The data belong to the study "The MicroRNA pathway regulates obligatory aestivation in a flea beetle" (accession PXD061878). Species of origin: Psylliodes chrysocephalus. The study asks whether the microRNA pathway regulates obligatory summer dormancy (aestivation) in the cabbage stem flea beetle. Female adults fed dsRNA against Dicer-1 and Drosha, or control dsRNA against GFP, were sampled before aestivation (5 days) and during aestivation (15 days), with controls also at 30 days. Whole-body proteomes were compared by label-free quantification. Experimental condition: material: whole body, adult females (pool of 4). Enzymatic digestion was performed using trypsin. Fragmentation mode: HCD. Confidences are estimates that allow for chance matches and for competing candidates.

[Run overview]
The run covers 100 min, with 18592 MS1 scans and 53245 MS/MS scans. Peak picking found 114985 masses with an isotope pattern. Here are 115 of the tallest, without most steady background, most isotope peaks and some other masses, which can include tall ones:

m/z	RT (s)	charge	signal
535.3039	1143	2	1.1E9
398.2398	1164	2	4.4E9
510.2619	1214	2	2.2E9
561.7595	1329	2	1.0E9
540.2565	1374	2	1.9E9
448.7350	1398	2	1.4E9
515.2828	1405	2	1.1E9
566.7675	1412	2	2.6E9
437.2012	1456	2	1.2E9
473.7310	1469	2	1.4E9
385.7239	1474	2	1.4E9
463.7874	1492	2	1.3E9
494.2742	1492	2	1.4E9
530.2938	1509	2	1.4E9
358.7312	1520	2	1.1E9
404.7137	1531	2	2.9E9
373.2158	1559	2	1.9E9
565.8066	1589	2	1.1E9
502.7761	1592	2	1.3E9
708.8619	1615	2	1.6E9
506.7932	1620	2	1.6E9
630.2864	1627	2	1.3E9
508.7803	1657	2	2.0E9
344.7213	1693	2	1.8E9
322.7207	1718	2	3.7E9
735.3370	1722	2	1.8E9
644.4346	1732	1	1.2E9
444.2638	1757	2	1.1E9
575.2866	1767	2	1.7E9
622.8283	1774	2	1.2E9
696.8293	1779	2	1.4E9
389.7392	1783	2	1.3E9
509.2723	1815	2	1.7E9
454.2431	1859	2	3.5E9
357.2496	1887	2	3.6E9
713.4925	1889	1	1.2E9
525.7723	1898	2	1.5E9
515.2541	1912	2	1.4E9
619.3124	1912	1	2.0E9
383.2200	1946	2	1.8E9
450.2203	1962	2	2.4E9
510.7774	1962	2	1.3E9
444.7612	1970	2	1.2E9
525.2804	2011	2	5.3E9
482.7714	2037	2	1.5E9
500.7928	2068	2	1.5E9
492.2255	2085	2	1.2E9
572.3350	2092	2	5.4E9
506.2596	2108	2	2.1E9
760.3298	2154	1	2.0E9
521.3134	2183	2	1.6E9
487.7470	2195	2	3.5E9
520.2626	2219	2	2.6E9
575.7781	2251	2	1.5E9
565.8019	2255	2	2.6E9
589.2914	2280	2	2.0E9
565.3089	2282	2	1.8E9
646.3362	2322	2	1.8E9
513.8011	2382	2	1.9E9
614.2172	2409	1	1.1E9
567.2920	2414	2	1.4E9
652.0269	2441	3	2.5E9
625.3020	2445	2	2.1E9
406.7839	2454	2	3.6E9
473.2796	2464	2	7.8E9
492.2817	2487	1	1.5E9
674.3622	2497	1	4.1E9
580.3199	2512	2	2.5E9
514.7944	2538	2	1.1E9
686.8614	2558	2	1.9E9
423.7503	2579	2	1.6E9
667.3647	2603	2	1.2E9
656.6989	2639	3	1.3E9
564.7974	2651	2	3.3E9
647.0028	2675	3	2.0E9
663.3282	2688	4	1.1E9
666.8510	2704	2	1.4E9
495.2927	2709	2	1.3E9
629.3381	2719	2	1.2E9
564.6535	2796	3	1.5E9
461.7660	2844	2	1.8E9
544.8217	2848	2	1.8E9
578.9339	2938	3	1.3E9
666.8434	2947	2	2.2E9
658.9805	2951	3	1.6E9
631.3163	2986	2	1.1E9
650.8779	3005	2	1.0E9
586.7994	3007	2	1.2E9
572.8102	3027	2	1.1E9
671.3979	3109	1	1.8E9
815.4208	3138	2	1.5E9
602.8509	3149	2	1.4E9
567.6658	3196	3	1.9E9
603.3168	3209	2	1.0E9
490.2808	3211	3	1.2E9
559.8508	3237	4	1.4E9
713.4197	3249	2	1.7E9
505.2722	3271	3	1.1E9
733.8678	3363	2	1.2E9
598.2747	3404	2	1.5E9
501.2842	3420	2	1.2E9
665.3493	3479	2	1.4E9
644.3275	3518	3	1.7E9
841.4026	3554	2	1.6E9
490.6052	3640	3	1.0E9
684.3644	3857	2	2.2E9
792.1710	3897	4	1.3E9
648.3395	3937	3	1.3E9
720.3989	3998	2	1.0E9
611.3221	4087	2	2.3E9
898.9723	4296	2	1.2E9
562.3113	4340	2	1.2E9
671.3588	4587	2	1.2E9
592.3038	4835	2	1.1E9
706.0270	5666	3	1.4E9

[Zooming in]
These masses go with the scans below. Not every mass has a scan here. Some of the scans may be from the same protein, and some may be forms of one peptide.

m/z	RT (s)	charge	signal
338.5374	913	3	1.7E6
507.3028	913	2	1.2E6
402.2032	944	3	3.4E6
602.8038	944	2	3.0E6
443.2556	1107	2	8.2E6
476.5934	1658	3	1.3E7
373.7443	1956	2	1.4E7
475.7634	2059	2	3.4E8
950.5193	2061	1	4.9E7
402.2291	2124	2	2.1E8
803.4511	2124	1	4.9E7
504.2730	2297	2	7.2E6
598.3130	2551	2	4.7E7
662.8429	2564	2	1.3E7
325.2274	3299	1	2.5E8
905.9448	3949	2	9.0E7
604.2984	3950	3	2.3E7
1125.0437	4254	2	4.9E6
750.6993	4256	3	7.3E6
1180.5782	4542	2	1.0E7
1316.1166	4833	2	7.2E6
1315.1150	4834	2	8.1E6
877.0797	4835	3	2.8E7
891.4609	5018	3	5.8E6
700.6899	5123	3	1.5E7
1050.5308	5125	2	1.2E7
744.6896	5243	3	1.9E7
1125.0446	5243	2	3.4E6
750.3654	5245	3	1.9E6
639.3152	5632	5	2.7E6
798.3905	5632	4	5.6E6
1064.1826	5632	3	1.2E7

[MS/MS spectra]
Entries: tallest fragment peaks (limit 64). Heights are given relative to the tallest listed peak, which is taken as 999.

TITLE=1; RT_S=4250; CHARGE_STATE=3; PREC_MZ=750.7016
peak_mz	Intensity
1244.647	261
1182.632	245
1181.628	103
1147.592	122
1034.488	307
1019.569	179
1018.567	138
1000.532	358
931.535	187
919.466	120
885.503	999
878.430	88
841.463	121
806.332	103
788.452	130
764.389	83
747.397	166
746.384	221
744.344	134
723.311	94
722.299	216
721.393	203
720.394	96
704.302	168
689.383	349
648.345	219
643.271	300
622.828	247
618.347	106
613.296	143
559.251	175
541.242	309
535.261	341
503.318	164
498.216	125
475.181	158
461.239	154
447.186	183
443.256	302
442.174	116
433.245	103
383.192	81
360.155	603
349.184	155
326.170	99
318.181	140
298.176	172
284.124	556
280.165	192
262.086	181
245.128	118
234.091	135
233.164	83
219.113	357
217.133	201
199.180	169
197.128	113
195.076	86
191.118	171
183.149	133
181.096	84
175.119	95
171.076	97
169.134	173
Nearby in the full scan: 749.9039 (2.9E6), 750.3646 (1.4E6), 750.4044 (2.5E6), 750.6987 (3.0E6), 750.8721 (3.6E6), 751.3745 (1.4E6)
First choice: C[+57.0215]TPTVYPADPFDPVADAATLK with an M+1 precursor
Match confidence: 0.99
From: Annexin (PSYICH_LOCUS8750, A0A9P0GAD9)
Explained peaks: 234.091 [a2], 262.086 [b2], 280.165 [internal-PTV-H2O], 284.124 [internal-PAD], 298.176 [internal-PTV], 360.155 [internal-DPF], 383.192 [internal-DPVA], 442.174 [b4-H2O], 443.256 [y9^2+], 447.186 [internal-YPAD], 461.239 [internal-PTVY], 475.181 [internal-DPFD], 503.318 [y5], 541.242 [b5-H2O], 559.251 [b5], 618.347 [y6], 622.828 [y12^2+], 643.271 [internal-PADPFD], 689.383 [y7], 704.302 [b6-H2O], 764.389 [y15^2+], 788.452 [y8], 885.503 [y9], 1000.532 [y10], 1147.592 [y11], 1244.647 [y12]

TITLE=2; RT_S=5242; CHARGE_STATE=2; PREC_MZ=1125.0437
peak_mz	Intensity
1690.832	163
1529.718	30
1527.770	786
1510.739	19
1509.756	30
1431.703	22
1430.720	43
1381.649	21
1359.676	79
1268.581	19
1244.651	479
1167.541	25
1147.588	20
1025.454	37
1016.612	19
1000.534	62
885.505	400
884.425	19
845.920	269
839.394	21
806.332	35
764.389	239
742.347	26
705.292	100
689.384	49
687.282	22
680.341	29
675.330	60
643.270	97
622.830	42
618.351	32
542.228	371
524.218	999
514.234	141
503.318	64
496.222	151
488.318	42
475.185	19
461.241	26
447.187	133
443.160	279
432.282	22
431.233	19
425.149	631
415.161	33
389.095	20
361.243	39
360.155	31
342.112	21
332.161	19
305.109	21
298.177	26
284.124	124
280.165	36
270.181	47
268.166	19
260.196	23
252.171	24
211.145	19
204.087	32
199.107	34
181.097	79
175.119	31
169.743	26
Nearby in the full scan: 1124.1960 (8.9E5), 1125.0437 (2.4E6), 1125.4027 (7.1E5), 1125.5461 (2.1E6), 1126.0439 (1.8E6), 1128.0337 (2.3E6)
First choice: C[+57.0215]TPTVYPADPFDPVADAATLK
Match confidence: 0.99
From: Annexin (PSYICH_LOCUS8750, A0A9P0GAD9)
Explained peaks: 181.097 [internal-TP-H2O], 199.107 [internal-TP], 260.196 [y2], 268.166 [internal-PVA], 280.165 [internal-PTV-H2O], 284.124 [internal-PAD], 298.177 [internal-PTV], 332.161 [internal-YPA], 360.155 [internal-DPF], 361.243 [y3], 432.282 [y4], 447.187 [internal-YPAD], 461.241 [internal-PTVY], 475.185 [internal-DPFD], 503.318 [y5], 618.351 [y6], 622.830 [y12^2+], 643.270 [internal-PADPFD], 680.341 [y13^2+], 689.384 [y7], 764.389 [y15^2+], 845.920 [y16^2+], 885.505 [y9], 1000.534 [y10], 1244.651 [y12], 1359.676 [y13], 1430.720 [y14], 1509.756 [y15-H2O], 1510.739 [y15-NH3], 1527.770 [y15], 1690.832 [y16]

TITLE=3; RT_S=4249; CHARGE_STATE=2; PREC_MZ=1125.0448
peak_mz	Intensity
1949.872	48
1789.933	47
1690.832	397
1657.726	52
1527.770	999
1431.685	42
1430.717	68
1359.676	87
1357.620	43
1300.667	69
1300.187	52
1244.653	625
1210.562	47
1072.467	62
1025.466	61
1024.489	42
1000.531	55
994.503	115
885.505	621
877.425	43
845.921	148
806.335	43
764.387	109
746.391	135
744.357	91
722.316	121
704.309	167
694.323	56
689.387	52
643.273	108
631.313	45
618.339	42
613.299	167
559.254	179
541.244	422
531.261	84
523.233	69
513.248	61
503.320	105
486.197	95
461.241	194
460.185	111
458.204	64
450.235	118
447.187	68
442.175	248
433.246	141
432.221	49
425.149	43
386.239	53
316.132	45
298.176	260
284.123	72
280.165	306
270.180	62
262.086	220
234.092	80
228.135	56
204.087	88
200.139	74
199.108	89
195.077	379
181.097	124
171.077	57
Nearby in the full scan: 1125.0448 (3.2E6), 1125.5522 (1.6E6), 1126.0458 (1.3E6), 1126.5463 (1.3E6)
Same precursor as scan 2, but 17 min earlier. Recurring here: scan 2's y10, y12, y13, y14, y15, y15^2+, y16 and y16^2+.
First choice: C[+57.0215]TPTVYPADPFDPVADAATLK
Match confidence: 0.99
From: Annexin (PSYICH_LOCUS8750, A0A9P0GAD9)
Explained peaks: 181.097 [internal-TP-H2O], 199.108 [internal-TP], 234.092 [a2], 262.086 [b2], 280.165 [internal-PTV-H2O], 284.123 [internal-PAD], 298.176 [internal-PTV], 442.175 [b4-H2O], 447.187 [internal-YPAD], 460.185 [b4], 461.241 [internal-PTVY], 503.320 [y5], 531.261 [a5], 541.244 [b5-H2O], 559.254 [b5], 618.339 [y6], 643.273 [internal-PADPFD], 689.387 [y7], 694.323 [a6], 704.309 [b6-H2O], 722.316 [b6], 764.387 [y15^2+], 845.921 [y16^2+], 885.505 [y9], 994.503 [y19^2+], 1000.531 [y10], 1244.653 [y12], 1359.676 [y13], 1430.717 [y14], 1527.770 [y15], 1690.832 [y16]

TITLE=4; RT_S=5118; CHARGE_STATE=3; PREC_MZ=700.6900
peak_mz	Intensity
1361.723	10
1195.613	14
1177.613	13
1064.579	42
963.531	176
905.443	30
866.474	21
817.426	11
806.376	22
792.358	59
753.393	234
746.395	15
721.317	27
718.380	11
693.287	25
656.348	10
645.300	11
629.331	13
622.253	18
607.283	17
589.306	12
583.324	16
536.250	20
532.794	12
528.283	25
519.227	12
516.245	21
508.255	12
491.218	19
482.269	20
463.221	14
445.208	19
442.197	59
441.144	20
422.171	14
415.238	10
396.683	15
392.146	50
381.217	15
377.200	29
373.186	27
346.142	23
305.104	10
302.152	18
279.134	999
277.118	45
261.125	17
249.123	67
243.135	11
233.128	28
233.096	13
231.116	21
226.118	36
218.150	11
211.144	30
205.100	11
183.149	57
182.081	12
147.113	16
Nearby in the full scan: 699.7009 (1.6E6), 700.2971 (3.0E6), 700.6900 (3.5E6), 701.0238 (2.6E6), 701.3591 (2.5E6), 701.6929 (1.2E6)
First choice: FEDVMVALMTPLPQFYAK
Match confidence: 0.99
From: Annexin (PSYICH_LOCUS8750, A0A9P0GAD9)
Explained peaks: 147.113 [y1], 218.150 [y2], 249.123 [a2], 277.118 [b2], 302.152 [internal-MVA], 346.142 [internal-DVM], 373.186 [internal-PQF], 377.200 [y6^2+], 381.217 [y3], 392.146 [b3], 415.238 [internal-MVAL], 463.221 [a4], 482.269 [y8^2+], 491.218 [b4], 528.283 [y4], 532.794 [y9^2+], 536.250 [internal-PQFY], 583.324 [internal-PLPQF], 589.306 [y10-H2O^2+], 622.253 [b5], 656.348 [y5], 721.317 [b6], 753.393 [y6], 792.358 [b7], 866.474 [y7], 905.443 [b8], 963.531 [y8], 1064.579 [y9], 1177.613 [y10-H2O], 1195.613 [y10], 1361.723 [y12-H2O]

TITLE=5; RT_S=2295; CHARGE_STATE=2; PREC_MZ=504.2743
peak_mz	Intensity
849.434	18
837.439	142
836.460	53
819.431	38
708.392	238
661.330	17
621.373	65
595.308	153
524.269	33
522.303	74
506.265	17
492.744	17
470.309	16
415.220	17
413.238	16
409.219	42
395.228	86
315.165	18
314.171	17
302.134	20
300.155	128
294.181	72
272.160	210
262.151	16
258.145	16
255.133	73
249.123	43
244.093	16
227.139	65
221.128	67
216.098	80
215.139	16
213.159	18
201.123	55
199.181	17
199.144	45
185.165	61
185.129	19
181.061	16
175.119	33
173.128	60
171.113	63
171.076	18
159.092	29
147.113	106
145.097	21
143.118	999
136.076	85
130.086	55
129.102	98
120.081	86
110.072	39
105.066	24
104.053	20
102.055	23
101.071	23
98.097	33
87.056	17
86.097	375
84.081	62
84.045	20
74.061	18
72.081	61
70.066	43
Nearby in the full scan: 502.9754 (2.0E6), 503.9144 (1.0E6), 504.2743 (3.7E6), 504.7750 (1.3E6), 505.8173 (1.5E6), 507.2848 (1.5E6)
First choice: [+57.0215]-LEIAETFK
Match confidence: 0.85
From: Annexin (PSYICH_LOCUS8750, A0A9P0GAD9)
Explained peaks: 74.061 [immonium T], 84.045 [immonium E-H2O], 84.081 [immonium K-NH3], 86.097 [immonium L/I], 102.055 [immonium E], 120.081 [immonium F], 129.102 [y1-H2O], 130.086 [y1-NH3], 143.118 [a1], 147.113 [y1], 171.113 [b1], 185.129 [internal-IA], 221.128 [internal-TF-CO], 249.123 [internal-TF], 272.160 [a2], 294.181 [y2], 300.155 [b2], 302.134 [internal-AET], 314.171 [internal-EIA], 395.228 [y3], 413.238 [b3], 415.220 [internal-IAET], 506.265 [y4-H2O], 524.269 [y4], 595.308 [y5], 708.392 [y6], 819.431 [y7-H2O], 837.439 [y7]

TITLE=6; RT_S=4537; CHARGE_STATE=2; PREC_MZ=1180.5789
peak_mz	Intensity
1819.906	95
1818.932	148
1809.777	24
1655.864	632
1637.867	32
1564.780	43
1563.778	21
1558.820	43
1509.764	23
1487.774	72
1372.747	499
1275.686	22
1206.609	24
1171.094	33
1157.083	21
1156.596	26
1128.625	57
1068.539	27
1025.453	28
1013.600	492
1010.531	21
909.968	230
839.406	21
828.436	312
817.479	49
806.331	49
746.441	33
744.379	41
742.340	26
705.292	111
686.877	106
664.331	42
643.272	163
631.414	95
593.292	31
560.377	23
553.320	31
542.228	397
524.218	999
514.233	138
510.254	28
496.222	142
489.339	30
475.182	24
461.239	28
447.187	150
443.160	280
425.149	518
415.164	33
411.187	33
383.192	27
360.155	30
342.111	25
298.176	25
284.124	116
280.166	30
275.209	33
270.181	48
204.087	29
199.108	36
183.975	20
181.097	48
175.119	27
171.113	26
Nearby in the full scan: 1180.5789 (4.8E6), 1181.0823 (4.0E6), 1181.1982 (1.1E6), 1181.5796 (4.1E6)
First choice: C[+39.9949]TPTVYPADPFDPVADAATLKK
Match confidence: 0.70
From: Annexin (PSYICH_LOCUS8750, A0A9P0GAD9), if the peptide is right
Explained peaks: 171.113 [internal-VA], 181.097 [internal-TP-H2O], 199.108 [internal-TP], 275.209 [y2], 280.166 [internal-PTV-H2O], 284.124 [internal-PAD], 298.176 [internal-PTV], 342.111 [b3], 360.155 [internal-DPF], 383.192 [internal-DPVA], 415.164 [a4], 425.149 [b4-H2O], 443.160 [b4], 447.187 [internal-YPAD], 461.239 [internal-PTVY], 475.182 [internal-DPFD], 489.339 [y4], 514.233 [a5], 524.218 [b5-H2O], 542.228 [b5], 560.377 [y5], 631.414 [y6], 643.272 [internal-PADPFD], 686.877 [y13^2+], 705.292 [b6], 746.441 [y7], 817.479 [y8], 828.436 [y16^2+], 909.968 [y17^2+], 1013.600 [y10], 1128.625 [y11], 1275.686 [y12], 1372.747 [y13], 1487.774 [y14], 1558.820 [y15], 1637.867 [y16-H2O], 1655.864 [y16], 1818.932 [y17]

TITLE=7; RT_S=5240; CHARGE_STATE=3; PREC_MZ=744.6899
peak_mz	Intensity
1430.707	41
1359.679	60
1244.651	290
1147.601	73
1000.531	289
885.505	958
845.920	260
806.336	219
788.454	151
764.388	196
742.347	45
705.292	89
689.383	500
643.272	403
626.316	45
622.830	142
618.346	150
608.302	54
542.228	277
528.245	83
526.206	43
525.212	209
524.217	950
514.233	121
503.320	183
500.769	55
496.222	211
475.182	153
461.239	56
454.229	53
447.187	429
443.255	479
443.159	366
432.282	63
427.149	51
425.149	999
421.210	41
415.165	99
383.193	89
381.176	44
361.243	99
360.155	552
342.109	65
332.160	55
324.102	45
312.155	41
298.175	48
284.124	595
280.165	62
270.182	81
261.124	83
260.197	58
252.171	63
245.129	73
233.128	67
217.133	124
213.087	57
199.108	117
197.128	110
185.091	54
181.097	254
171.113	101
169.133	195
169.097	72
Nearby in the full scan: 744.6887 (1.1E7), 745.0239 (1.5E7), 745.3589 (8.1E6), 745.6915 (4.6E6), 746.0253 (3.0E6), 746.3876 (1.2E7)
Compared with scan 2, the neutral mass is about 17.02 Da lighter. Recurring here: that scan's y9, y10, y12, y12^2+, y13, y14, y15^2+ and y16^2+.
First choice: C[+39.9949]TPTVYPADPFDPVADAATLK
Match confidence: 0.70
From: Annexin (PSYICH_LOCUS8750, A0A9P0GAD9), if the peptide is right
Explained peaks: 169.097 [internal-PA], 169.133 [internal-PV-CO], 171.113 [internal-VA], 181.097 [internal-TP-H2O], 185.091 [internal-DP-CO], 197.128 [internal-PV], 199.108 [internal-TP], 213.087 [internal-DP], 217.133 [internal-PF-CO], 233.128 [internal-YP-CO], 245.129 [internal-PF], 260.197 [y2], 261.124 [internal-YP], 280.165 [internal-PTV-H2O], 284.124 [internal-PAD], 298.175 [internal-PTV], 312.155 [internal-DPV], 324.102 [b3-H2O], 332.160 [internal-YPA], 342.109 [b3], 360.155 [internal-DPF], 361.243 [y3], 381.176 [internal-PADP], 383.193 [internal-DPVA], 415.165 [a4], 425.149 [b4-H2O], 432.282 [y4], 443.159 [b4], 443.255 [y9^2+], 447.187 [internal-YPAD], 454.229 [internal-PVADA], 461.239 [internal-PTVY], 475.182 [internal-DPFD], 500.769 [y10^2+], 503.320 [y5], 514.233 [a5], 524.217 [b5-H2O], 528.245 [internal-PADPF], 542.228 [b5], 618.346 [y6], 622.830 [y12^2+], 643.272 [internal-PADPFD], 689.383 [y7], 705.292 [b6], 764.388 [y15^2+], 788.454 [y8], 845.920 [y16^2+], 885.505 [y9], 1000.531 [y10], 1147.601 [y11], 1244.651 [y12], 1359.679 [y13], 1430.707 [y14]

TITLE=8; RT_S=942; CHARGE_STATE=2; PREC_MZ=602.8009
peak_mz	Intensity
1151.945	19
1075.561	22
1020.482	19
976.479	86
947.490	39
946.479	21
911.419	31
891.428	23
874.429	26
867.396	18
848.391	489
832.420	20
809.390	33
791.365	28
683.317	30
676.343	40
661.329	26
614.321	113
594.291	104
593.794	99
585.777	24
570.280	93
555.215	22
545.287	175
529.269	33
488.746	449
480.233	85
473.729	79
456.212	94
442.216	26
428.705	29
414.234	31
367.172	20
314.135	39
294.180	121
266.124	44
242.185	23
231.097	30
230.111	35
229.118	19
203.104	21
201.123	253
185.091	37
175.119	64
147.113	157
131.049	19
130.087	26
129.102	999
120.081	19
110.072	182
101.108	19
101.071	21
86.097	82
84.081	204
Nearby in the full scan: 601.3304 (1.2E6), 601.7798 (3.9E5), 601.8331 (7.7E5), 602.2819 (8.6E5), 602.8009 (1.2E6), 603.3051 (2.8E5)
First choice: DLKGDTSGHFK
Match confidence: 0.99
From: Annexin (PSYICH_LOCUS8750, A0A9P0GAD9)
Explained peaks: 84.081 [immonium K-NH3], 86.097 [immonium L/I], 101.108 [immonium K], 110.072 [immonium H], 120.081 [immonium F], 129.102 [y1-H2O], 130.087 [y1-NH3], 147.113 [y1], 201.123 [a2], 229.118 [b2], 242.185 [internal-LK], 294.180 [y2], 414.234 [b4], 456.212 [b9^2+], 480.233 [y9-NH3^2+], 488.746 [y9^2+], 529.269 [b5], 545.287 [y10^2+], 593.794 [precursor-H2O^2+], 594.291 [precursor-NH3^2+], 676.343 [y6], 791.365 [y7], 848.391 [y8], 911.419 [b9], 976.479 [y9]

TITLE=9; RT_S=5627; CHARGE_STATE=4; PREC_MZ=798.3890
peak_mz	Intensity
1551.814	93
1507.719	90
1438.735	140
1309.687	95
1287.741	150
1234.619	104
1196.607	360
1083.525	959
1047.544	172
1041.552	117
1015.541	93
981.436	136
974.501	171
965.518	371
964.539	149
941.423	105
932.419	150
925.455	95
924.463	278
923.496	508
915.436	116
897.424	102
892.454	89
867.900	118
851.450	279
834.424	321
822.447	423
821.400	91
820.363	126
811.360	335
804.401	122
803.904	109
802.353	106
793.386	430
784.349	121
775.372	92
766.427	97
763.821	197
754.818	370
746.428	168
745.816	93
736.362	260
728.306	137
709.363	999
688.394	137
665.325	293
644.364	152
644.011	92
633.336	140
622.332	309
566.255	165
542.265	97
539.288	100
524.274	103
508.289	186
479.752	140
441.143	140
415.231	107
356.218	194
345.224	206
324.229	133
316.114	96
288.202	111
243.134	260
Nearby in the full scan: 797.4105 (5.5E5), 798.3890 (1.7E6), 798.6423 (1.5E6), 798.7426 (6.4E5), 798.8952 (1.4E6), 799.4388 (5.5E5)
First choice: ELHDAVAGMGTDEEAIIEILC[+57.0215]TLSNYGIR
Match confidence: 0.99
From: Annexin (PSYICH_LOCUS8750, A0A9P0GAD9)
Explained peaks: 243.134 [b2], 288.202 [y2], 345.224 [y3], 356.218 [internal-IIE], 508.289 [y4], 542.265 [y9^2+], 566.255 [b5], 622.332 [y5], 665.325 [b6], 709.363 [y6], 728.306 [b14^2+], 736.362 [b7], 754.818 [b15-H2O^2+], 763.821 [b15^2+], 775.372 [b8-H2O], 793.386 [b8], 811.360 [b16-H2O^2+], 820.363 [b16^2+], 822.447 [y7], 867.900 [b17-H2O^2+], 923.496 [y8], 932.419 [b18-H2O^2+], 941.423 [b18^2+], 981.436 [b10], 1083.525 [y9], 1196.607 [y10], 1309.687 [y11], 1438.735 [y12], 1551.814 [y13]

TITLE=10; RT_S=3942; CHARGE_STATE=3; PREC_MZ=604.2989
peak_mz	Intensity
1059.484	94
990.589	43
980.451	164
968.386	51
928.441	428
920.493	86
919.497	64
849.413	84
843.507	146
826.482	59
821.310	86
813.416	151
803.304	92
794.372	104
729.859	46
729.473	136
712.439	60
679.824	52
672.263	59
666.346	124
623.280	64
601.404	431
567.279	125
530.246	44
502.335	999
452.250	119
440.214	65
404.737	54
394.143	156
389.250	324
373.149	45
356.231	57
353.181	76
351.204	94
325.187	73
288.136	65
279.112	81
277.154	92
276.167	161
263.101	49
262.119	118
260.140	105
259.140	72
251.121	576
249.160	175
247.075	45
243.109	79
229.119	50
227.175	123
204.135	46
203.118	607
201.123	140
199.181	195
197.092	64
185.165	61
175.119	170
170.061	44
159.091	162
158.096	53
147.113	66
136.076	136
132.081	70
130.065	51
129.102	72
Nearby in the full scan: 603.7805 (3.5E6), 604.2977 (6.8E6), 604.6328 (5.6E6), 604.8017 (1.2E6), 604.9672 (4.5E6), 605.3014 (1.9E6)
First choice: WGTEESMFNQVLITR
Match confidence: 0.99
From: Annexin (PSYICH_LOCUS8750, A0A9P0GAD9)
Explained peaks: 159.091 [immonium W], 175.119 [y1], 259.140 [y2-NH3], 276.167 [y2], 356.231 [y6-H2O^2+], 389.250 [y3], 502.335 [y4], 601.404 [y5], 672.263 [b6-H2O], 712.439 [y6-NH3], 803.304 [b7-H2O], 821.310 [b7], 826.482 [y7-NH3], 843.507 [y7], 968.386 [b8]
Probably co-isolated: FMDFVDTFGK/2 at m/z 603.78, with 147.113 [y1], 204.135 [y2], 351.204 [y3], 394.143 [b3], 452.250 [y4], 567.279 [y5], 666.346 [y6], 813.416 [y7], 928.441 [y8], 1059.484 [y9]

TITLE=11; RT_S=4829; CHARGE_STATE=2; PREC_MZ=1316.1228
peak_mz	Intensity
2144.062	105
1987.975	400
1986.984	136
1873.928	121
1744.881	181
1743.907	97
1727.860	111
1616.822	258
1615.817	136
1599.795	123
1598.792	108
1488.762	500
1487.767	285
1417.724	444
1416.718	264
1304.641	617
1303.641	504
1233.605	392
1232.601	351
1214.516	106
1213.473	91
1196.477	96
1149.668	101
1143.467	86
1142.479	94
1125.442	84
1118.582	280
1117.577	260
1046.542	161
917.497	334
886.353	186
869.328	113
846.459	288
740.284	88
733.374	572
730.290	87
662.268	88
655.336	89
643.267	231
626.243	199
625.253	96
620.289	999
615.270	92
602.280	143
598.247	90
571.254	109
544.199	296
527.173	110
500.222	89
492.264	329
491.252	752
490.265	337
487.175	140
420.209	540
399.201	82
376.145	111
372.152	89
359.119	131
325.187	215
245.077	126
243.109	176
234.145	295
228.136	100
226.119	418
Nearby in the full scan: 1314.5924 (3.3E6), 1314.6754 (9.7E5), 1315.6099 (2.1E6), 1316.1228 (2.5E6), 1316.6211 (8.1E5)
First choice: DENQGVNEQQALADAEALIEAGESK with an M+2 precursor
Match confidence: 0.90
From: Annexin (PSYICH_LOCUS8750, A0A9P0GAD9)
Explained peaks: 234.145 [y2], 243.109 [internal-NQ], 245.077 [b2], 359.119 [b3], 372.152 [internal-ENQ], 399.201 [internal-NQGV], 420.209 [y4], 487.175 [b4], 491.252 [y5], 527.173 [b5-NH3], 544.199 [b5], 602.280 [y6-H2O], 615.270 [a6], 620.289 [y6], 625.253 [b6-H2O], 626.243 [b6-NH3], 643.267 [b6], 733.374 [y7], 740.284 [b7-NH3], 846.459 [y8], 869.328 [b8-NH3], 886.353 [b8], 917.497 [y9], 1046.542 [y10], 1117.577 [y11], 1118.582 [y11 iso1], 1125.442 [b10-NH3], 1142.479 [b10], 1196.477 [b11-NH3], 1232.601 [y12], 1233.605 [y12 iso1], 1303.641 [y13], 1304.641 [y13 iso1], 1416.718 [y14], 1417.724 [y14 iso1], 1487.767 [y15], 1488.762 [y15 iso1], 1598.792 [y16-NH3], 1599.795 [y16-NH3 iso1], 1615.817 [y16], 1616.822 [y16 iso1], 1986.984 [y19], 1987.975 [y19 iso1]

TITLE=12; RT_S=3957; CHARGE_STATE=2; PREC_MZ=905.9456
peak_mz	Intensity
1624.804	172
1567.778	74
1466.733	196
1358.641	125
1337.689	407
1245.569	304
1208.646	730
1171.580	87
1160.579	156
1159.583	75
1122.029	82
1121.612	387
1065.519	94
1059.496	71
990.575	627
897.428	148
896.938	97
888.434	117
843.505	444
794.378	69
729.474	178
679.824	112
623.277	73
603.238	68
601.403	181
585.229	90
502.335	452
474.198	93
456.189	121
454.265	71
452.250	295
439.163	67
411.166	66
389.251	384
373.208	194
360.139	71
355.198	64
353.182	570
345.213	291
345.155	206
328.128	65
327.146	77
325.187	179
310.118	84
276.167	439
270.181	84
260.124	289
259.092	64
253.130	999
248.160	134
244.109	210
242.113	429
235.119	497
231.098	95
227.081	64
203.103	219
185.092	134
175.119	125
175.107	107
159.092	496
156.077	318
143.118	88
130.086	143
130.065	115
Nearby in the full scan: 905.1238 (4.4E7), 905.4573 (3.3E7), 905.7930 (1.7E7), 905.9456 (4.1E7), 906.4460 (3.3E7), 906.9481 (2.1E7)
The same neutral mass as scan 10, in a different charge state and at about the same time. The peaks in common include scan 10's y1, y2, y3, y4, y5 and y7.
First choice: WGTEESMFNQVLITR
Match confidence: 0.99
From: Annexin (PSYICH_LOCUS8750, A0A9P0GAD9)
Explained peaks: 159.092 [immonium W], 175.119 [y1], 203.103 [internal-TE-CO], 231.098 [internal-TE], 244.109 [b2], 259.092 [internal-EE], 276.167 [y2], 327.146 [b3-H2O], 345.155 [b3], 360.139 [internal-TEE], 389.251 [y3], 456.189 [b4-H2O], 474.198 [b4], 502.335 [y4], 585.229 [b5-H2O], 601.403 [y5], 603.238 [b5], 843.505 [y7], 896.938 [precursor-H2O^2+], 897.428 [precursor-NH3^2+], 990.575 [y8], 1121.612 [y9], 1208.646 [y10], 1337.689 [y11], 1466.733 [y12], 1567.778 [y13], 1624.804 [y14]

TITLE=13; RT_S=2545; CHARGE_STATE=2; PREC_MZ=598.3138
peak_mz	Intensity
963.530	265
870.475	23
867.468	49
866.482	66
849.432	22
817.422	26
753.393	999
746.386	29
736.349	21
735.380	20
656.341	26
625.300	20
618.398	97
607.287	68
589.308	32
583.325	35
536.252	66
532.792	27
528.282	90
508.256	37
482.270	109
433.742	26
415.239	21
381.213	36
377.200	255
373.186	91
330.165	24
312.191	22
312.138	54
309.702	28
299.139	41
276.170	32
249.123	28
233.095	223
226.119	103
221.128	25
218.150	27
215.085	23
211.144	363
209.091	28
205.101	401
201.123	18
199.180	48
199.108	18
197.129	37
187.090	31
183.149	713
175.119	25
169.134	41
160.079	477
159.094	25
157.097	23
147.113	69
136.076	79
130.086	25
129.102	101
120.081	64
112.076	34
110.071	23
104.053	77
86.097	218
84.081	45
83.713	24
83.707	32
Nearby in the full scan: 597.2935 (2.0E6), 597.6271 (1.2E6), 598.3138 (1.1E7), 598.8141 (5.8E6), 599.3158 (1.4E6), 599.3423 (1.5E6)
Compared with scan 4, this peptide measures about 904.44 Da lighter. Recurring here: that scan's y4, y5, y6, y6^2+, y7, y8, y8^2+ and y9^2+.
First choice: MTPLPQFYAK
Match confidence: 0.99
From: Annexin (PSYICH_LOCUS8750, A0A9P0GAD9)
Explained peaks: 84.081 [immonium K-NH3], 86.097 [immonium L/I], 104.053 [immonium M], 120.081 [immonium F], 129.102 [y1-H2O], 130.086 [y1-NH3], 136.076 [immonium Y], 147.113 [y1], 183.149 [internal-PL-CO], 199.108 [internal-TP], 201.123 [y2-NH3], 205.101 [a2], 211.144 [internal-PL], 215.085 [b2-H2O], 218.150 [y2], 226.119 [internal-PQ], 233.095 [b2], 312.138 [b3-H2O], 312.191 [internal-TPL], 373.186 [internal-PQF], 377.200 [y6^2+], 381.213 [y3], 433.742 [y7^2+], 482.270 [y8^2+], 528.282 [y4], 532.792 [y9^2+], 536.252 [internal-PQFY], 583.325 [internal-PLPQF], 589.308 [precursor-H2O^2+], 607.287 [internal-PQFYA], 656.341 [y5], 746.386 [internal-PLPQFY], 753.393 [y6], 866.482 [y7], 963.530 [y8]

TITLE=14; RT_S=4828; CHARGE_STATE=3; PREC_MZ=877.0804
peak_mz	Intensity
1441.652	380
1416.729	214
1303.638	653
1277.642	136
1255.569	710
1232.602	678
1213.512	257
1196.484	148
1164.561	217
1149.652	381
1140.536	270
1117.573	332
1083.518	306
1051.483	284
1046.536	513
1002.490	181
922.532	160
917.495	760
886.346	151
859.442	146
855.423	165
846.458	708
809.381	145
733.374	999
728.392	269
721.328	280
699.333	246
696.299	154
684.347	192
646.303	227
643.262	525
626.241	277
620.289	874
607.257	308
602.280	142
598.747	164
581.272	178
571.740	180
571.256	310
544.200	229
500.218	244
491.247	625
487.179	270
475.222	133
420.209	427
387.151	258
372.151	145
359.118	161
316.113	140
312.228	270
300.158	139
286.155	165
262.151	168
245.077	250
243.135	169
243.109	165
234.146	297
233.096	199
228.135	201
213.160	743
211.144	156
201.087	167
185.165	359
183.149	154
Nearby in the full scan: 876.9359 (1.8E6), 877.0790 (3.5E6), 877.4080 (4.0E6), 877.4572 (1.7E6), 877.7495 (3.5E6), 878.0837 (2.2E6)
First choice: DENQGVNEQQALADAEALIEAGESK
Match confidence: 0.99
From: Annexin (PSYICH_LOCUS8750, A0A9P0GAD9)
Explained peaks: 201.087 [internal-AE], 234.146 [y2], 243.109 [internal-NQ], 243.135 [internal-IE], 245.077 [b2], 300.158 [internal-LAD], 316.113 [internal-DAE], 359.118 [b3], 372.151 [internal-ENQ], 387.151 [internal-ADAE], 420.209 [y4], 487.179 [b4], 491.247 [y5], 544.200 [b5], 602.280 [y6-H2O], 620.289 [y6], 626.241 [b6-NH3], 733.374 [y7], 846.458 [y8], 886.346 [b8], 917.495 [y9], 1046.536 [y10], 1117.573 [y11], 1196.484 [b11-NH3], 1213.512 [b11], 1232.602 [y12], 1303.638 [y13], 1416.729 [y14]

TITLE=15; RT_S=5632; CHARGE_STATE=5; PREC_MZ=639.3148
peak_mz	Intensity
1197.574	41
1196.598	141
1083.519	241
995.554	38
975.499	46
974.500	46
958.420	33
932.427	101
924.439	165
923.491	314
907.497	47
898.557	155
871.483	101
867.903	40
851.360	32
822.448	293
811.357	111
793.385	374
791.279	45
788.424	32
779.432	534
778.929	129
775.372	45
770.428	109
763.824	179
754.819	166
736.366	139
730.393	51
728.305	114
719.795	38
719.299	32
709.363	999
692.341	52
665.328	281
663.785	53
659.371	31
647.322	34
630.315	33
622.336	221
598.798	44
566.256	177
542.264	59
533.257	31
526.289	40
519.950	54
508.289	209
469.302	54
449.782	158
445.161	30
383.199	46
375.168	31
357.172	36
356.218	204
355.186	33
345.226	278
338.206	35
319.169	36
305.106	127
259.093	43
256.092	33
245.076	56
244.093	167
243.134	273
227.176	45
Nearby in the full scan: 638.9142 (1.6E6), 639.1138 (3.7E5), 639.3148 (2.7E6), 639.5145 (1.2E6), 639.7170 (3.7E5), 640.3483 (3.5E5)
First choice: ELHDAVAGMGTDEEAIIEILC[+57.0215]TLSNYGIR with an M+2 precursor
Match confidence: 0.99
From: Annexin (PSYICH_LOCUS8750, A0A9P0GAD9)
Explained peaks: 227.176 [internal-II], 243.134 [b2], 245.076 [internal-DE], 259.093 [internal-EE], 338.206 [internal-IIE-H2O], 345.226 [y3], 355.186 [y6^2+], 356.218 [internal-IIE], 375.168 [internal-LC[+57.0215]T], 469.302 [internal-IIEI], 508.289 [y4], 533.257 [y9-H2O^2+], 542.264 [y9^2+], 566.256 [b5], 598.798 [y10^2+], 622.336 [y5], 647.322 [b6-H2O], 663.785 [b13^2+], 665.328 [b6], 692.341 [y6-NH3], 709.363 [y6], 719.299 [b14-H2O^2+], 719.795 [b14-H2O^2+ iso1], 728.305 [b14^2+], 736.366 [b7], 754.819 [b15-H2O^2+], 763.824 [b15^2+], 775.372 [b8-H2O], 793.385 [b8], 811.357 [b16-H2O^2+], 822.448 [y7], 867.903 [b17-H2O^2+], 923.491 [y8], 924.439 [b9], 932.427 [b18-H2O^2+], 1083.519 [y9], 1196.598 [y10]

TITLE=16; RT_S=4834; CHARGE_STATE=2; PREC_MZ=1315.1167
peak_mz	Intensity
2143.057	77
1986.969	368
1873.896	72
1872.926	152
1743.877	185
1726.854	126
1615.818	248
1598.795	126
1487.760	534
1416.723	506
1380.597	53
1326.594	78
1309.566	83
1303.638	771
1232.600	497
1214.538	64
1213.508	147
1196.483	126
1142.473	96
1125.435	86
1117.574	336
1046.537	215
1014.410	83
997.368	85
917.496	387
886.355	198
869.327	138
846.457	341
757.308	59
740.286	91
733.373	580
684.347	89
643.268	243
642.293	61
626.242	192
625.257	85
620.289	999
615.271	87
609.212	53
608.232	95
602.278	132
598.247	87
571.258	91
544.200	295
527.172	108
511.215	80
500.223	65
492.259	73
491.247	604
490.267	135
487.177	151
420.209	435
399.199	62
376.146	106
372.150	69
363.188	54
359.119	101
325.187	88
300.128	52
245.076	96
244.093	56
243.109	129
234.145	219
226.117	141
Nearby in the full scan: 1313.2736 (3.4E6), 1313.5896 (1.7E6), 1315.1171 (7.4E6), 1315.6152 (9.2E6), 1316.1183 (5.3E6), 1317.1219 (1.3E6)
Same neutral mass as scan 14, in a different charge state and at about the same time. The peaks in common include that scan's y7, y8, y9, y10, y11, y12, y13 and y14.
First choice: DENQGVNEQQALADAEALIEAGESK
Match confidence: 0.99
From: Annexin (PSYICH_LOCUS8750, A0A9P0GAD9)
Explained peaks: 234.145 [y2], 243.109 [internal-NQ], 244.093 [internal-EN], 245.076 [b2], 300.128 [internal-NQG], 359.119 [b3], 363.188 [y3], 372.150 [internal-ENQ], 399.199 [internal-NQGV], 420.209 [y4], 487.177 [b4], 491.247 [y5], 527.172 [b5-NH3], 544.200 [b5], 602.278 [y6-H2O], 615.271 [a6], 620.289 [y6], 625.257 [b6-H2O], 626.242 [b6-NH3], 643.268 [b6], 733.373 [y7], 740.286 [b7-NH3], 757.308 [b7], 846.457 [y8], 869.327 [b8-NH3], 886.355 [b8], 917.496 [y9], 1014.410 [b9], 1046.537 [y10], 1117.574 [y11], 1125.435 [b10-NH3], 1142.473 [b10], 1196.483 [b11-NH3], 1213.508 [b11], 1232.600 [y12], 1303.638 [y13], 1309.566 [b12-NH3], 1326.594 [b12], 1380.597 [b13-NH3], 1416.723 [y14], 1487.760 [y15], 1598.795 [y16-NH3], 1615.818 [y16], 1726.854 [y17-NH3], 1743.877 [y17], 1872.926 [y18], 1986.969 [y19], 2143.057 [y21]

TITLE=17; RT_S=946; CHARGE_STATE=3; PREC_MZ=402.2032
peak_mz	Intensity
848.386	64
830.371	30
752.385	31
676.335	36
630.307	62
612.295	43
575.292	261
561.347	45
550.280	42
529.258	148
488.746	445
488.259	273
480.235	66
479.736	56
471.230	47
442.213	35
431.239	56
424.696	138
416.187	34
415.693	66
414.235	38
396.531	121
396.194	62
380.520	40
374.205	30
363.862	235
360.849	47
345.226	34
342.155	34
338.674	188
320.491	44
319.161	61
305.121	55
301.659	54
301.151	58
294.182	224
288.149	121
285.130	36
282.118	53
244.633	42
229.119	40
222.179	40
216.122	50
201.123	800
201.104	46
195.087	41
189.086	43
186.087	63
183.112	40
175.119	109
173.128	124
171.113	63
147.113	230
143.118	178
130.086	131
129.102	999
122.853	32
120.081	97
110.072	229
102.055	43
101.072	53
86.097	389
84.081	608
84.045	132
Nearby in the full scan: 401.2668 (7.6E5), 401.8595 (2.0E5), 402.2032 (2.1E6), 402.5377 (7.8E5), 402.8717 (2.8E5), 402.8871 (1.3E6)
Same neutral mass as scan 8, in a different charge state and at about the same time. Shared peaks include scan 8's b2, b4, b5, y1, y2, y6, y8 and y9^2+.
First choice: DLKGDTSGHFK
Match confidence: 0.99
From: Annexin (PSYICH_LOCUS8750, A0A9P0GAD9)
Explained peaks: 84.081 [immonium K-NH3], 86.097 [immonium L/I], 110.072 [immonium H], 120.081 [immonium F], 129.102 [y1-H2O], 130.086 [y1-NH3], 147.113 [y1], 189.086 [internal-TS], 195.087 [internal-GH], 201.123 [a2], 216.122 [y3^2+], 229.119 [b2], 244.633 [y4^2+], 282.118 [internal-SGH], 288.149 [y5^2+], 294.182 [y2], 301.151 [internal-KGD], 338.674 [y6^2+], 342.155 [internal-GHF], 363.862 [y10^3+], 396.194 [y7^2+], 396.531 [precursor-NH3^3+], 414.235 [b4], 415.693 [y8-H2O^2+], 416.187 [y8-NH3^2+], 424.696 [y8^2+], 431.239 [y3], 471.230 [y4-NH3], 479.736 [y9-H2O^2+], 480.235 [y9-NH3^2+], 488.259 [y4], 488.746 [y9^2+], 529.258 [b5], 575.292 [y5], 612.295 [b6-H2O], 630.307 [b6], 676.335 [y6], 830.371 [y8-H2O], 848.386 [y8]

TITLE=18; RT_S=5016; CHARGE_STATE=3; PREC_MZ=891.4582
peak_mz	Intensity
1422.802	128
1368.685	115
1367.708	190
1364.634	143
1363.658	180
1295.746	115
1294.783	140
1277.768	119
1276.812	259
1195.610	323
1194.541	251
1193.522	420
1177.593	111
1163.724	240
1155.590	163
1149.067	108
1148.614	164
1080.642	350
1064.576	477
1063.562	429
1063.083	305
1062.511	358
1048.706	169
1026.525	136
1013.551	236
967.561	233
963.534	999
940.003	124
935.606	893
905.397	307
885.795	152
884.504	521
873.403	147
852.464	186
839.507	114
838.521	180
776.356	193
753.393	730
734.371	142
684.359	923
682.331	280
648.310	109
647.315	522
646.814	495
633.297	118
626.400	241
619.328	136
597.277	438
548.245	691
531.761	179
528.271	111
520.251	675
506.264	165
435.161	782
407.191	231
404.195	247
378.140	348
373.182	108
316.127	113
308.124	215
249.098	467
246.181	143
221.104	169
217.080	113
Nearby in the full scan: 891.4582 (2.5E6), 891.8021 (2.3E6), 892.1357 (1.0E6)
First choice: SELGGKFEDVMVALMTPLPQFYAK with an M+1 precursor
Match confidence: 0.90
From: Annexin (PSYICH_LOCUS8750, A0A9P0GAD9)
Explained peaks: 217.080 [b2], 531.761 [b10^2+], 597.277 [b11^2+], 646.814 [b12^2+], 647.315 [b12^2+ iso1], 682.331 [b13^2+], 753.393 [y6], 963.534 [y8], 1062.511 [b10], 1064.576 [y9], 1195.610 [y10], 1363.658 [b13]

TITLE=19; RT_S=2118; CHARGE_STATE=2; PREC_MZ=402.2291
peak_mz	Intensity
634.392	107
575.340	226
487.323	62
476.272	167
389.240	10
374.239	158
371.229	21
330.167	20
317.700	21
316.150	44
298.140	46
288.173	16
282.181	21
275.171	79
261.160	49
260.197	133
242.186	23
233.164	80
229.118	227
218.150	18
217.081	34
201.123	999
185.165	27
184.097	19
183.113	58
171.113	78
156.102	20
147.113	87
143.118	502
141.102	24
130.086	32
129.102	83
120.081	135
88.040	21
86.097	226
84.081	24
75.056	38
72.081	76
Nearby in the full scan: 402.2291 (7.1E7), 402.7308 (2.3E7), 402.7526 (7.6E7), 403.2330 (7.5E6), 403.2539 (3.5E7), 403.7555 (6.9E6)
First choice: DLVSELK
Match confidence: 0.85
From: Annexin (PSYICH_LOCUS8750, A0A9P0GAD9)
Explained peaks: 72.081 [immonium V], 84.081 [immonium K-NH3], 86.097 [immonium L/I], 88.040 [a1], 129.102 [y1-H2O], 130.086 [y1-NH3], 147.113 [y1], 201.123 [a2], 217.081 [internal-SE], 229.118 [b2], 242.186 [y2-H2O], 260.197 [y2], 288.173 [y5^2+], 298.140 [internal-VSE-H2O], 316.150 [internal-VSE], 330.167 [internal-SEL], 371.229 [y3-H2O], 389.240 [y3], 476.272 [y4], 575.340 [y5]

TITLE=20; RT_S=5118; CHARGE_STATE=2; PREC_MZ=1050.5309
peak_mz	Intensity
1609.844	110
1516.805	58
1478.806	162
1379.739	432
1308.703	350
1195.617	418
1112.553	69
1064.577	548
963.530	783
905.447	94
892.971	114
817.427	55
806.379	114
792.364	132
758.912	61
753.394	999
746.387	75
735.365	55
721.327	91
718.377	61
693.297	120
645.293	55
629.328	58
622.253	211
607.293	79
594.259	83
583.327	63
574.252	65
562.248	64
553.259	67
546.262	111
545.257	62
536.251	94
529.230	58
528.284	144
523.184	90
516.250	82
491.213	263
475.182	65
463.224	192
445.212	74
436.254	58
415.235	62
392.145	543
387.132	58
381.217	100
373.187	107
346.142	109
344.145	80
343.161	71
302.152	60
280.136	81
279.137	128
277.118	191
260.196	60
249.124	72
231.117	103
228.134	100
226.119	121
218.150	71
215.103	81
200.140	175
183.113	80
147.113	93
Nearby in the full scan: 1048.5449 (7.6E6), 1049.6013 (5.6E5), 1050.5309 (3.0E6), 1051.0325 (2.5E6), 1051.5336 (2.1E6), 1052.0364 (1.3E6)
Same neutral mass as scan 4, in a different charge state and at about the same time. Shared peaks include that scan's y1, y2, y3, y4, y6, y8, y9 and y10.
First choice: FEDVMVALMTPLPQFYAK
Match confidence: 0.99
From: Annexin (PSYICH_LOCUS8750, A0A9P0GAD9)
Explained peaks: 147.113 [y1], 200.140 [y2-H2O], 215.103 [internal-DV], 218.150 [y2], 226.119 [internal-PQ], 231.117 [internal-VM], 249.124 [a2], 277.118 [b2], 302.152 [internal-MVA], 344.145 [internal-EDV], 346.142 [internal-DVM], 373.187 [internal-PQF], 381.217 [y3], 392.145 [b3], 415.235 [internal-MVAL], 436.254 [internal-PLPQ], 445.212 [internal-DVMV], 491.213 [b4], 528.284 [y4], 536.251 [internal-PQFY], 583.327 [internal-PLPQF], 594.259 [a5], 622.253 [b5], 721.327 [b6], 746.387 [internal-PLPQFY], 753.394 [y6], 792.364 [b7], 905.447 [b8], 963.530 [y8], 1064.577 [y9], 1195.617 [y10], 1308.703 [y11], 1379.739 [y12], 1478.806 [y13], 1609.844 [y14]

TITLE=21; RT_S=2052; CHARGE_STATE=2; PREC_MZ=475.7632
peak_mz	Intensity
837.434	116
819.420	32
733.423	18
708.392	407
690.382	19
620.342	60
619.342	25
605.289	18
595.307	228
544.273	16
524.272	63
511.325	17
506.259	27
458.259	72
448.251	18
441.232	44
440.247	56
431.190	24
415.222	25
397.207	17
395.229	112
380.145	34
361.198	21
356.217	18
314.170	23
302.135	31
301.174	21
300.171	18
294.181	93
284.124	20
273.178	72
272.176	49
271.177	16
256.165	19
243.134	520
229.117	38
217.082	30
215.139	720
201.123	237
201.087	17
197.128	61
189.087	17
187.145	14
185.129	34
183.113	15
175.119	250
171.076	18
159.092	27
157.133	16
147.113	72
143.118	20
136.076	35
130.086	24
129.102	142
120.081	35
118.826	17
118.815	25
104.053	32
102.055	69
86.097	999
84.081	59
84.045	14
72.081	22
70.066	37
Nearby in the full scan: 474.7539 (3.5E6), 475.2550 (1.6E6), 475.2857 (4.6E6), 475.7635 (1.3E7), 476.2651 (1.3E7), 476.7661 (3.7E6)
Against scan 5, this peptide measures about 57.02 Da lighter. The peaks in common include that scan's y1, y2, y3, y4, y5, y6 and y7. Moved by the same mass: scan 5's b2 to 243.134, b3 to 356.217.
First choice: LEIAETFK
Match confidence: 0.99
From: Annexin (PSYICH_LOCUS8750, A0A9P0GAD9)
Explained peaks: 84.045 [immonium E-H2O], 84.081 [immonium K-NH3], 86.097 [immonium L/I], 102.055 [immonium E], 120.081 [immonium F], 129.102 [y1-H2O], 130.086 [y1-NH3], 147.113 [y1], 157.133 [internal-IA-CO], 185.129 [internal-IA], 201.087 [internal-AE], 215.139 [a2], 243.134 [b2], 284.124 [internal-AET-H2O], 294.181 [y2], 302.135 [internal-AET], 314.170 [internal-EIA], 356.217 [b3], 395.229 [y3], 415.222 [internal-IAET], 506.259 [y4-H2O], 524.272 [y4], 595.307 [y5], 690.382 [y6-H2O], 708.392 [y6], 819.420 [y7-H2O], 837.434 [y7]

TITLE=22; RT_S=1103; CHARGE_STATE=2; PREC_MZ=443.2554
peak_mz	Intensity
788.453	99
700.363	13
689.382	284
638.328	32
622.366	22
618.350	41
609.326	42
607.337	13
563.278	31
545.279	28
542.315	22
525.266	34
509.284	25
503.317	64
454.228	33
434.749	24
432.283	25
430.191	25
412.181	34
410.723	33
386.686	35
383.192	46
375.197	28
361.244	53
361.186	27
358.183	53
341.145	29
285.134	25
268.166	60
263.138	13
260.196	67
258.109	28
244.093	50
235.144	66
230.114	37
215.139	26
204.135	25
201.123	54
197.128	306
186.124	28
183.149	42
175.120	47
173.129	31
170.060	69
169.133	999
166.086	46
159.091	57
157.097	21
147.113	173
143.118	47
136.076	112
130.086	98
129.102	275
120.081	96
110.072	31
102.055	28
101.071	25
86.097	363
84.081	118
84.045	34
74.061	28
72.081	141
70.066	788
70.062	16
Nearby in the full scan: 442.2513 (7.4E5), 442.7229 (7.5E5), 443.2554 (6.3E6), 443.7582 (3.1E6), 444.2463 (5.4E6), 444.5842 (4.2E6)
Against scan 2, the neutral mass is about 1363.58 Da lighter. The peaks in common include scan 2's y2, y3, y4, y5, y6 and y7.
First choice: PVADAATLK
Match confidence: 0.99
From: Annexin (PSYICH_LOCUS8750, A0A9P0GAD9)
Explained peaks: 70.066 [immonium P], 72.081 [immonium V], 74.061 [immonium T], 84.081 [immonium K-NH3], 86.097 [immonium L/I], 129.102 [y1-H2O], 130.086 [y1-NH3], 147.113 [y1], 169.133 [a2], 197.128 [b2], 215.139 [internal-TL], 258.109 [internal-ADA], 260.196 [y2], 268.166 [b3], 361.244 [y3], 383.192 [b4], 432.283 [y4], 454.228 [b5], 503.317 [y5], 525.266 [b6], 618.350 [y6], 689.382 [y7], 788.453 [y8]

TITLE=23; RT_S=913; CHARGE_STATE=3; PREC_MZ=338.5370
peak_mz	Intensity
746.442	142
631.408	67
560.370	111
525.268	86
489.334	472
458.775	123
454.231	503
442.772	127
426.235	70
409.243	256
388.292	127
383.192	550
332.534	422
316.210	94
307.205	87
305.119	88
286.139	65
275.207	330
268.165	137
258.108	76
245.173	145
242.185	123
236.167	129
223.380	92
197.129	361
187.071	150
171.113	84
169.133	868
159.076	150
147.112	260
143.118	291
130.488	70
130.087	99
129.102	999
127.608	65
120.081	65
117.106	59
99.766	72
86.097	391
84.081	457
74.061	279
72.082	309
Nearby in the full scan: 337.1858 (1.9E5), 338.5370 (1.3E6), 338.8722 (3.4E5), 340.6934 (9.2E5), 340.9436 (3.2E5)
Compared with scan 22, this peptide measures about 128.09 Da heavier. The peaks in common include that scan's b2, b3, b4, b5, b6 and y1. Moved by the same mass: scan 22's y2 to 388.292 (y3 here), y3 to 489.334 (y4 here), y4 to 560.370 (y5 here), y5 to 631.408 (y6 here), y6 to 746.442 (y7 here).
First choice: PVADAATLKK
Match confidence: 0.99
From: Annexin (PSYICH_LOCUS8750, A0A9P0GAD9)
Explained peaks: 72.082 [immonium V], 74.061 [y1^2+], 84.081 [immonium K-NH3], 86.097 [immonium L/I], 129.102 [y1-H2O], 130.087 [y1-NH3], 143.118 [internal-VA-CO], 147.112 [y1], 159.076 [internal-AD-CO], 169.133 [a2], 171.113 [internal-VA], 187.071 [internal-AD], 197.129 [b2], 236.167 [y4-H2O^2+], 242.185 [internal-LK], 245.173 [y4^2+], 258.108 [internal-ADA], 268.165 [b3], 275.207 [y2], 286.139 [internal-VAD], 307.205 [y6-H2O^2+], 316.210 [y6^2+], 332.534 [precursor-H2O^3+], 383.192 [b4], 388.292 [y3], 409.243 [y8^2+], 426.235 [a5], 454.231 [b5], 458.775 [y9^2+], 489.334 [y4], 525.268 [b6], 560.370 [y5], 631.408 [y6], 746.442 [y7]

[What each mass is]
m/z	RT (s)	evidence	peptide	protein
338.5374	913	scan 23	PVADAATLKK	Annexin (A0A9P0GAD9)
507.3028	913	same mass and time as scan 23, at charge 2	PVADAATLKK	Annexin (A0A9P0GAD9)
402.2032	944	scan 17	DLKGDTSGHFK	Annexin (A0A9P0GAD9)
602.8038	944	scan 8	DLKGDTSGHFK	Annexin (A0A9P0GAD9)
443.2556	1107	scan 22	PVADAATLK	Annexin (A0A9P0GAD9)
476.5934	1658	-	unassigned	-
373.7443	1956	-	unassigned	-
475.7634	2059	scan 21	LEIAETFK	Annexin (A0A9P0GAD9)
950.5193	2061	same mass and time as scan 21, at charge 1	LEIAETFK	Annexin (A0A9P0GAD9)
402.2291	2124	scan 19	DLVSELK	Annexin (A0A9P0GAD9)
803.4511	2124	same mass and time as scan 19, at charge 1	DLVSELK	Annexin (A0A9P0GAD9)
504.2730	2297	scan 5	[+57.0215]-LEIAETFK	Annexin (A0A9P0GAD9)
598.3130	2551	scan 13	MTPLPQFYAK	Annexin (A0A9P0GAD9)
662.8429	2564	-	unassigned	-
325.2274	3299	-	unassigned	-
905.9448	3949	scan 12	WGTEESMFNQVLITR	Annexin (A0A9P0GAD9)
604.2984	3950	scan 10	WGTEESMFNQVLITR	Annexin (A0A9P0GAD9)
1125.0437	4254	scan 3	C[+57.0215]TPTVYPADPFDPVADAATLK	Annexin (A0A9P0GAD9)
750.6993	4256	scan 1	C[+57.0215]TPTVYPADPFDPVADAATLK with an M+1 precursor	Annexin (A0A9P0GAD9)
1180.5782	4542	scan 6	C[+39.9949]TPTVYPADPFDPVADAATLKK (uncertain)	Annexin (A0A9P0GAD9), if the peptide is right
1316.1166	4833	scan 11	DENQGVNEQQALADAEALIEAGESK with an M+2 precursor	Annexin (A0A9P0GAD9)
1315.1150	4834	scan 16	DENQGVNEQQALADAEALIEAGESK	Annexin (A0A9P0GAD9)
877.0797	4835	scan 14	DENQGVNEQQALADAEALIEAGESK	Annexin (A0A9P0GAD9)
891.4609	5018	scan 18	SELGGKFEDVMVALMTPLPQFYAK with an M+1 precursor	Annexin (A0A9P0GAD9)
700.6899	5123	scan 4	FEDVMVALMTPLPQFYAK	Annexin (A0A9P0GAD9)
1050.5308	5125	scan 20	FEDVMVALMTPLPQFYAK	Annexin (A0A9P0GAD9)
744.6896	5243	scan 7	C[+39.9949]TPTVYPADPFDPVADAATLK (uncertain)	Annexin (A0A9P0GAD9), if the peptide is right
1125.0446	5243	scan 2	C[+57.0215]TPTVYPADPFDPVADAATLK	Annexin (A0A9P0GAD9)
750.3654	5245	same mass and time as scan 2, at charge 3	C[+57.0215]TPTVYPADPFDPVADAATLK	Annexin (A0A9P0GAD9)
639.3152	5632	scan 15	ELHDAVAGMGTDEEAIIEILC[+57.0215]TLSNYGIR with an M+2 precursor	Annexin (A0A9P0GAD9)
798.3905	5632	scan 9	ELHDAVAGMGTDEEAIIEILC[+57.0215]TLSNYGIR	Annexin (A0A9P0GAD9)
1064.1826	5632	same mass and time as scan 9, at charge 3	ELHDAVAGMGTDEEAIIEILC[+57.0215]TLSNYGIR	Annexin (A0A9P0GAD9)

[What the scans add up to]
- Scans 1, 2, 3, 4, 5, 8, 9, 10, 11, 12, 13, 14, 15, 16, 17, 18, 19, 20, 21, 22 and 23: 12 peptides of Annexin (PSYICH_LOCUS8750, A0A9P0GAD9). These scans cover residues 11-32, 57-64, 70-129, 146-156 and 168-207 of its 325 residues. Scans 6 and 7 may belong here too.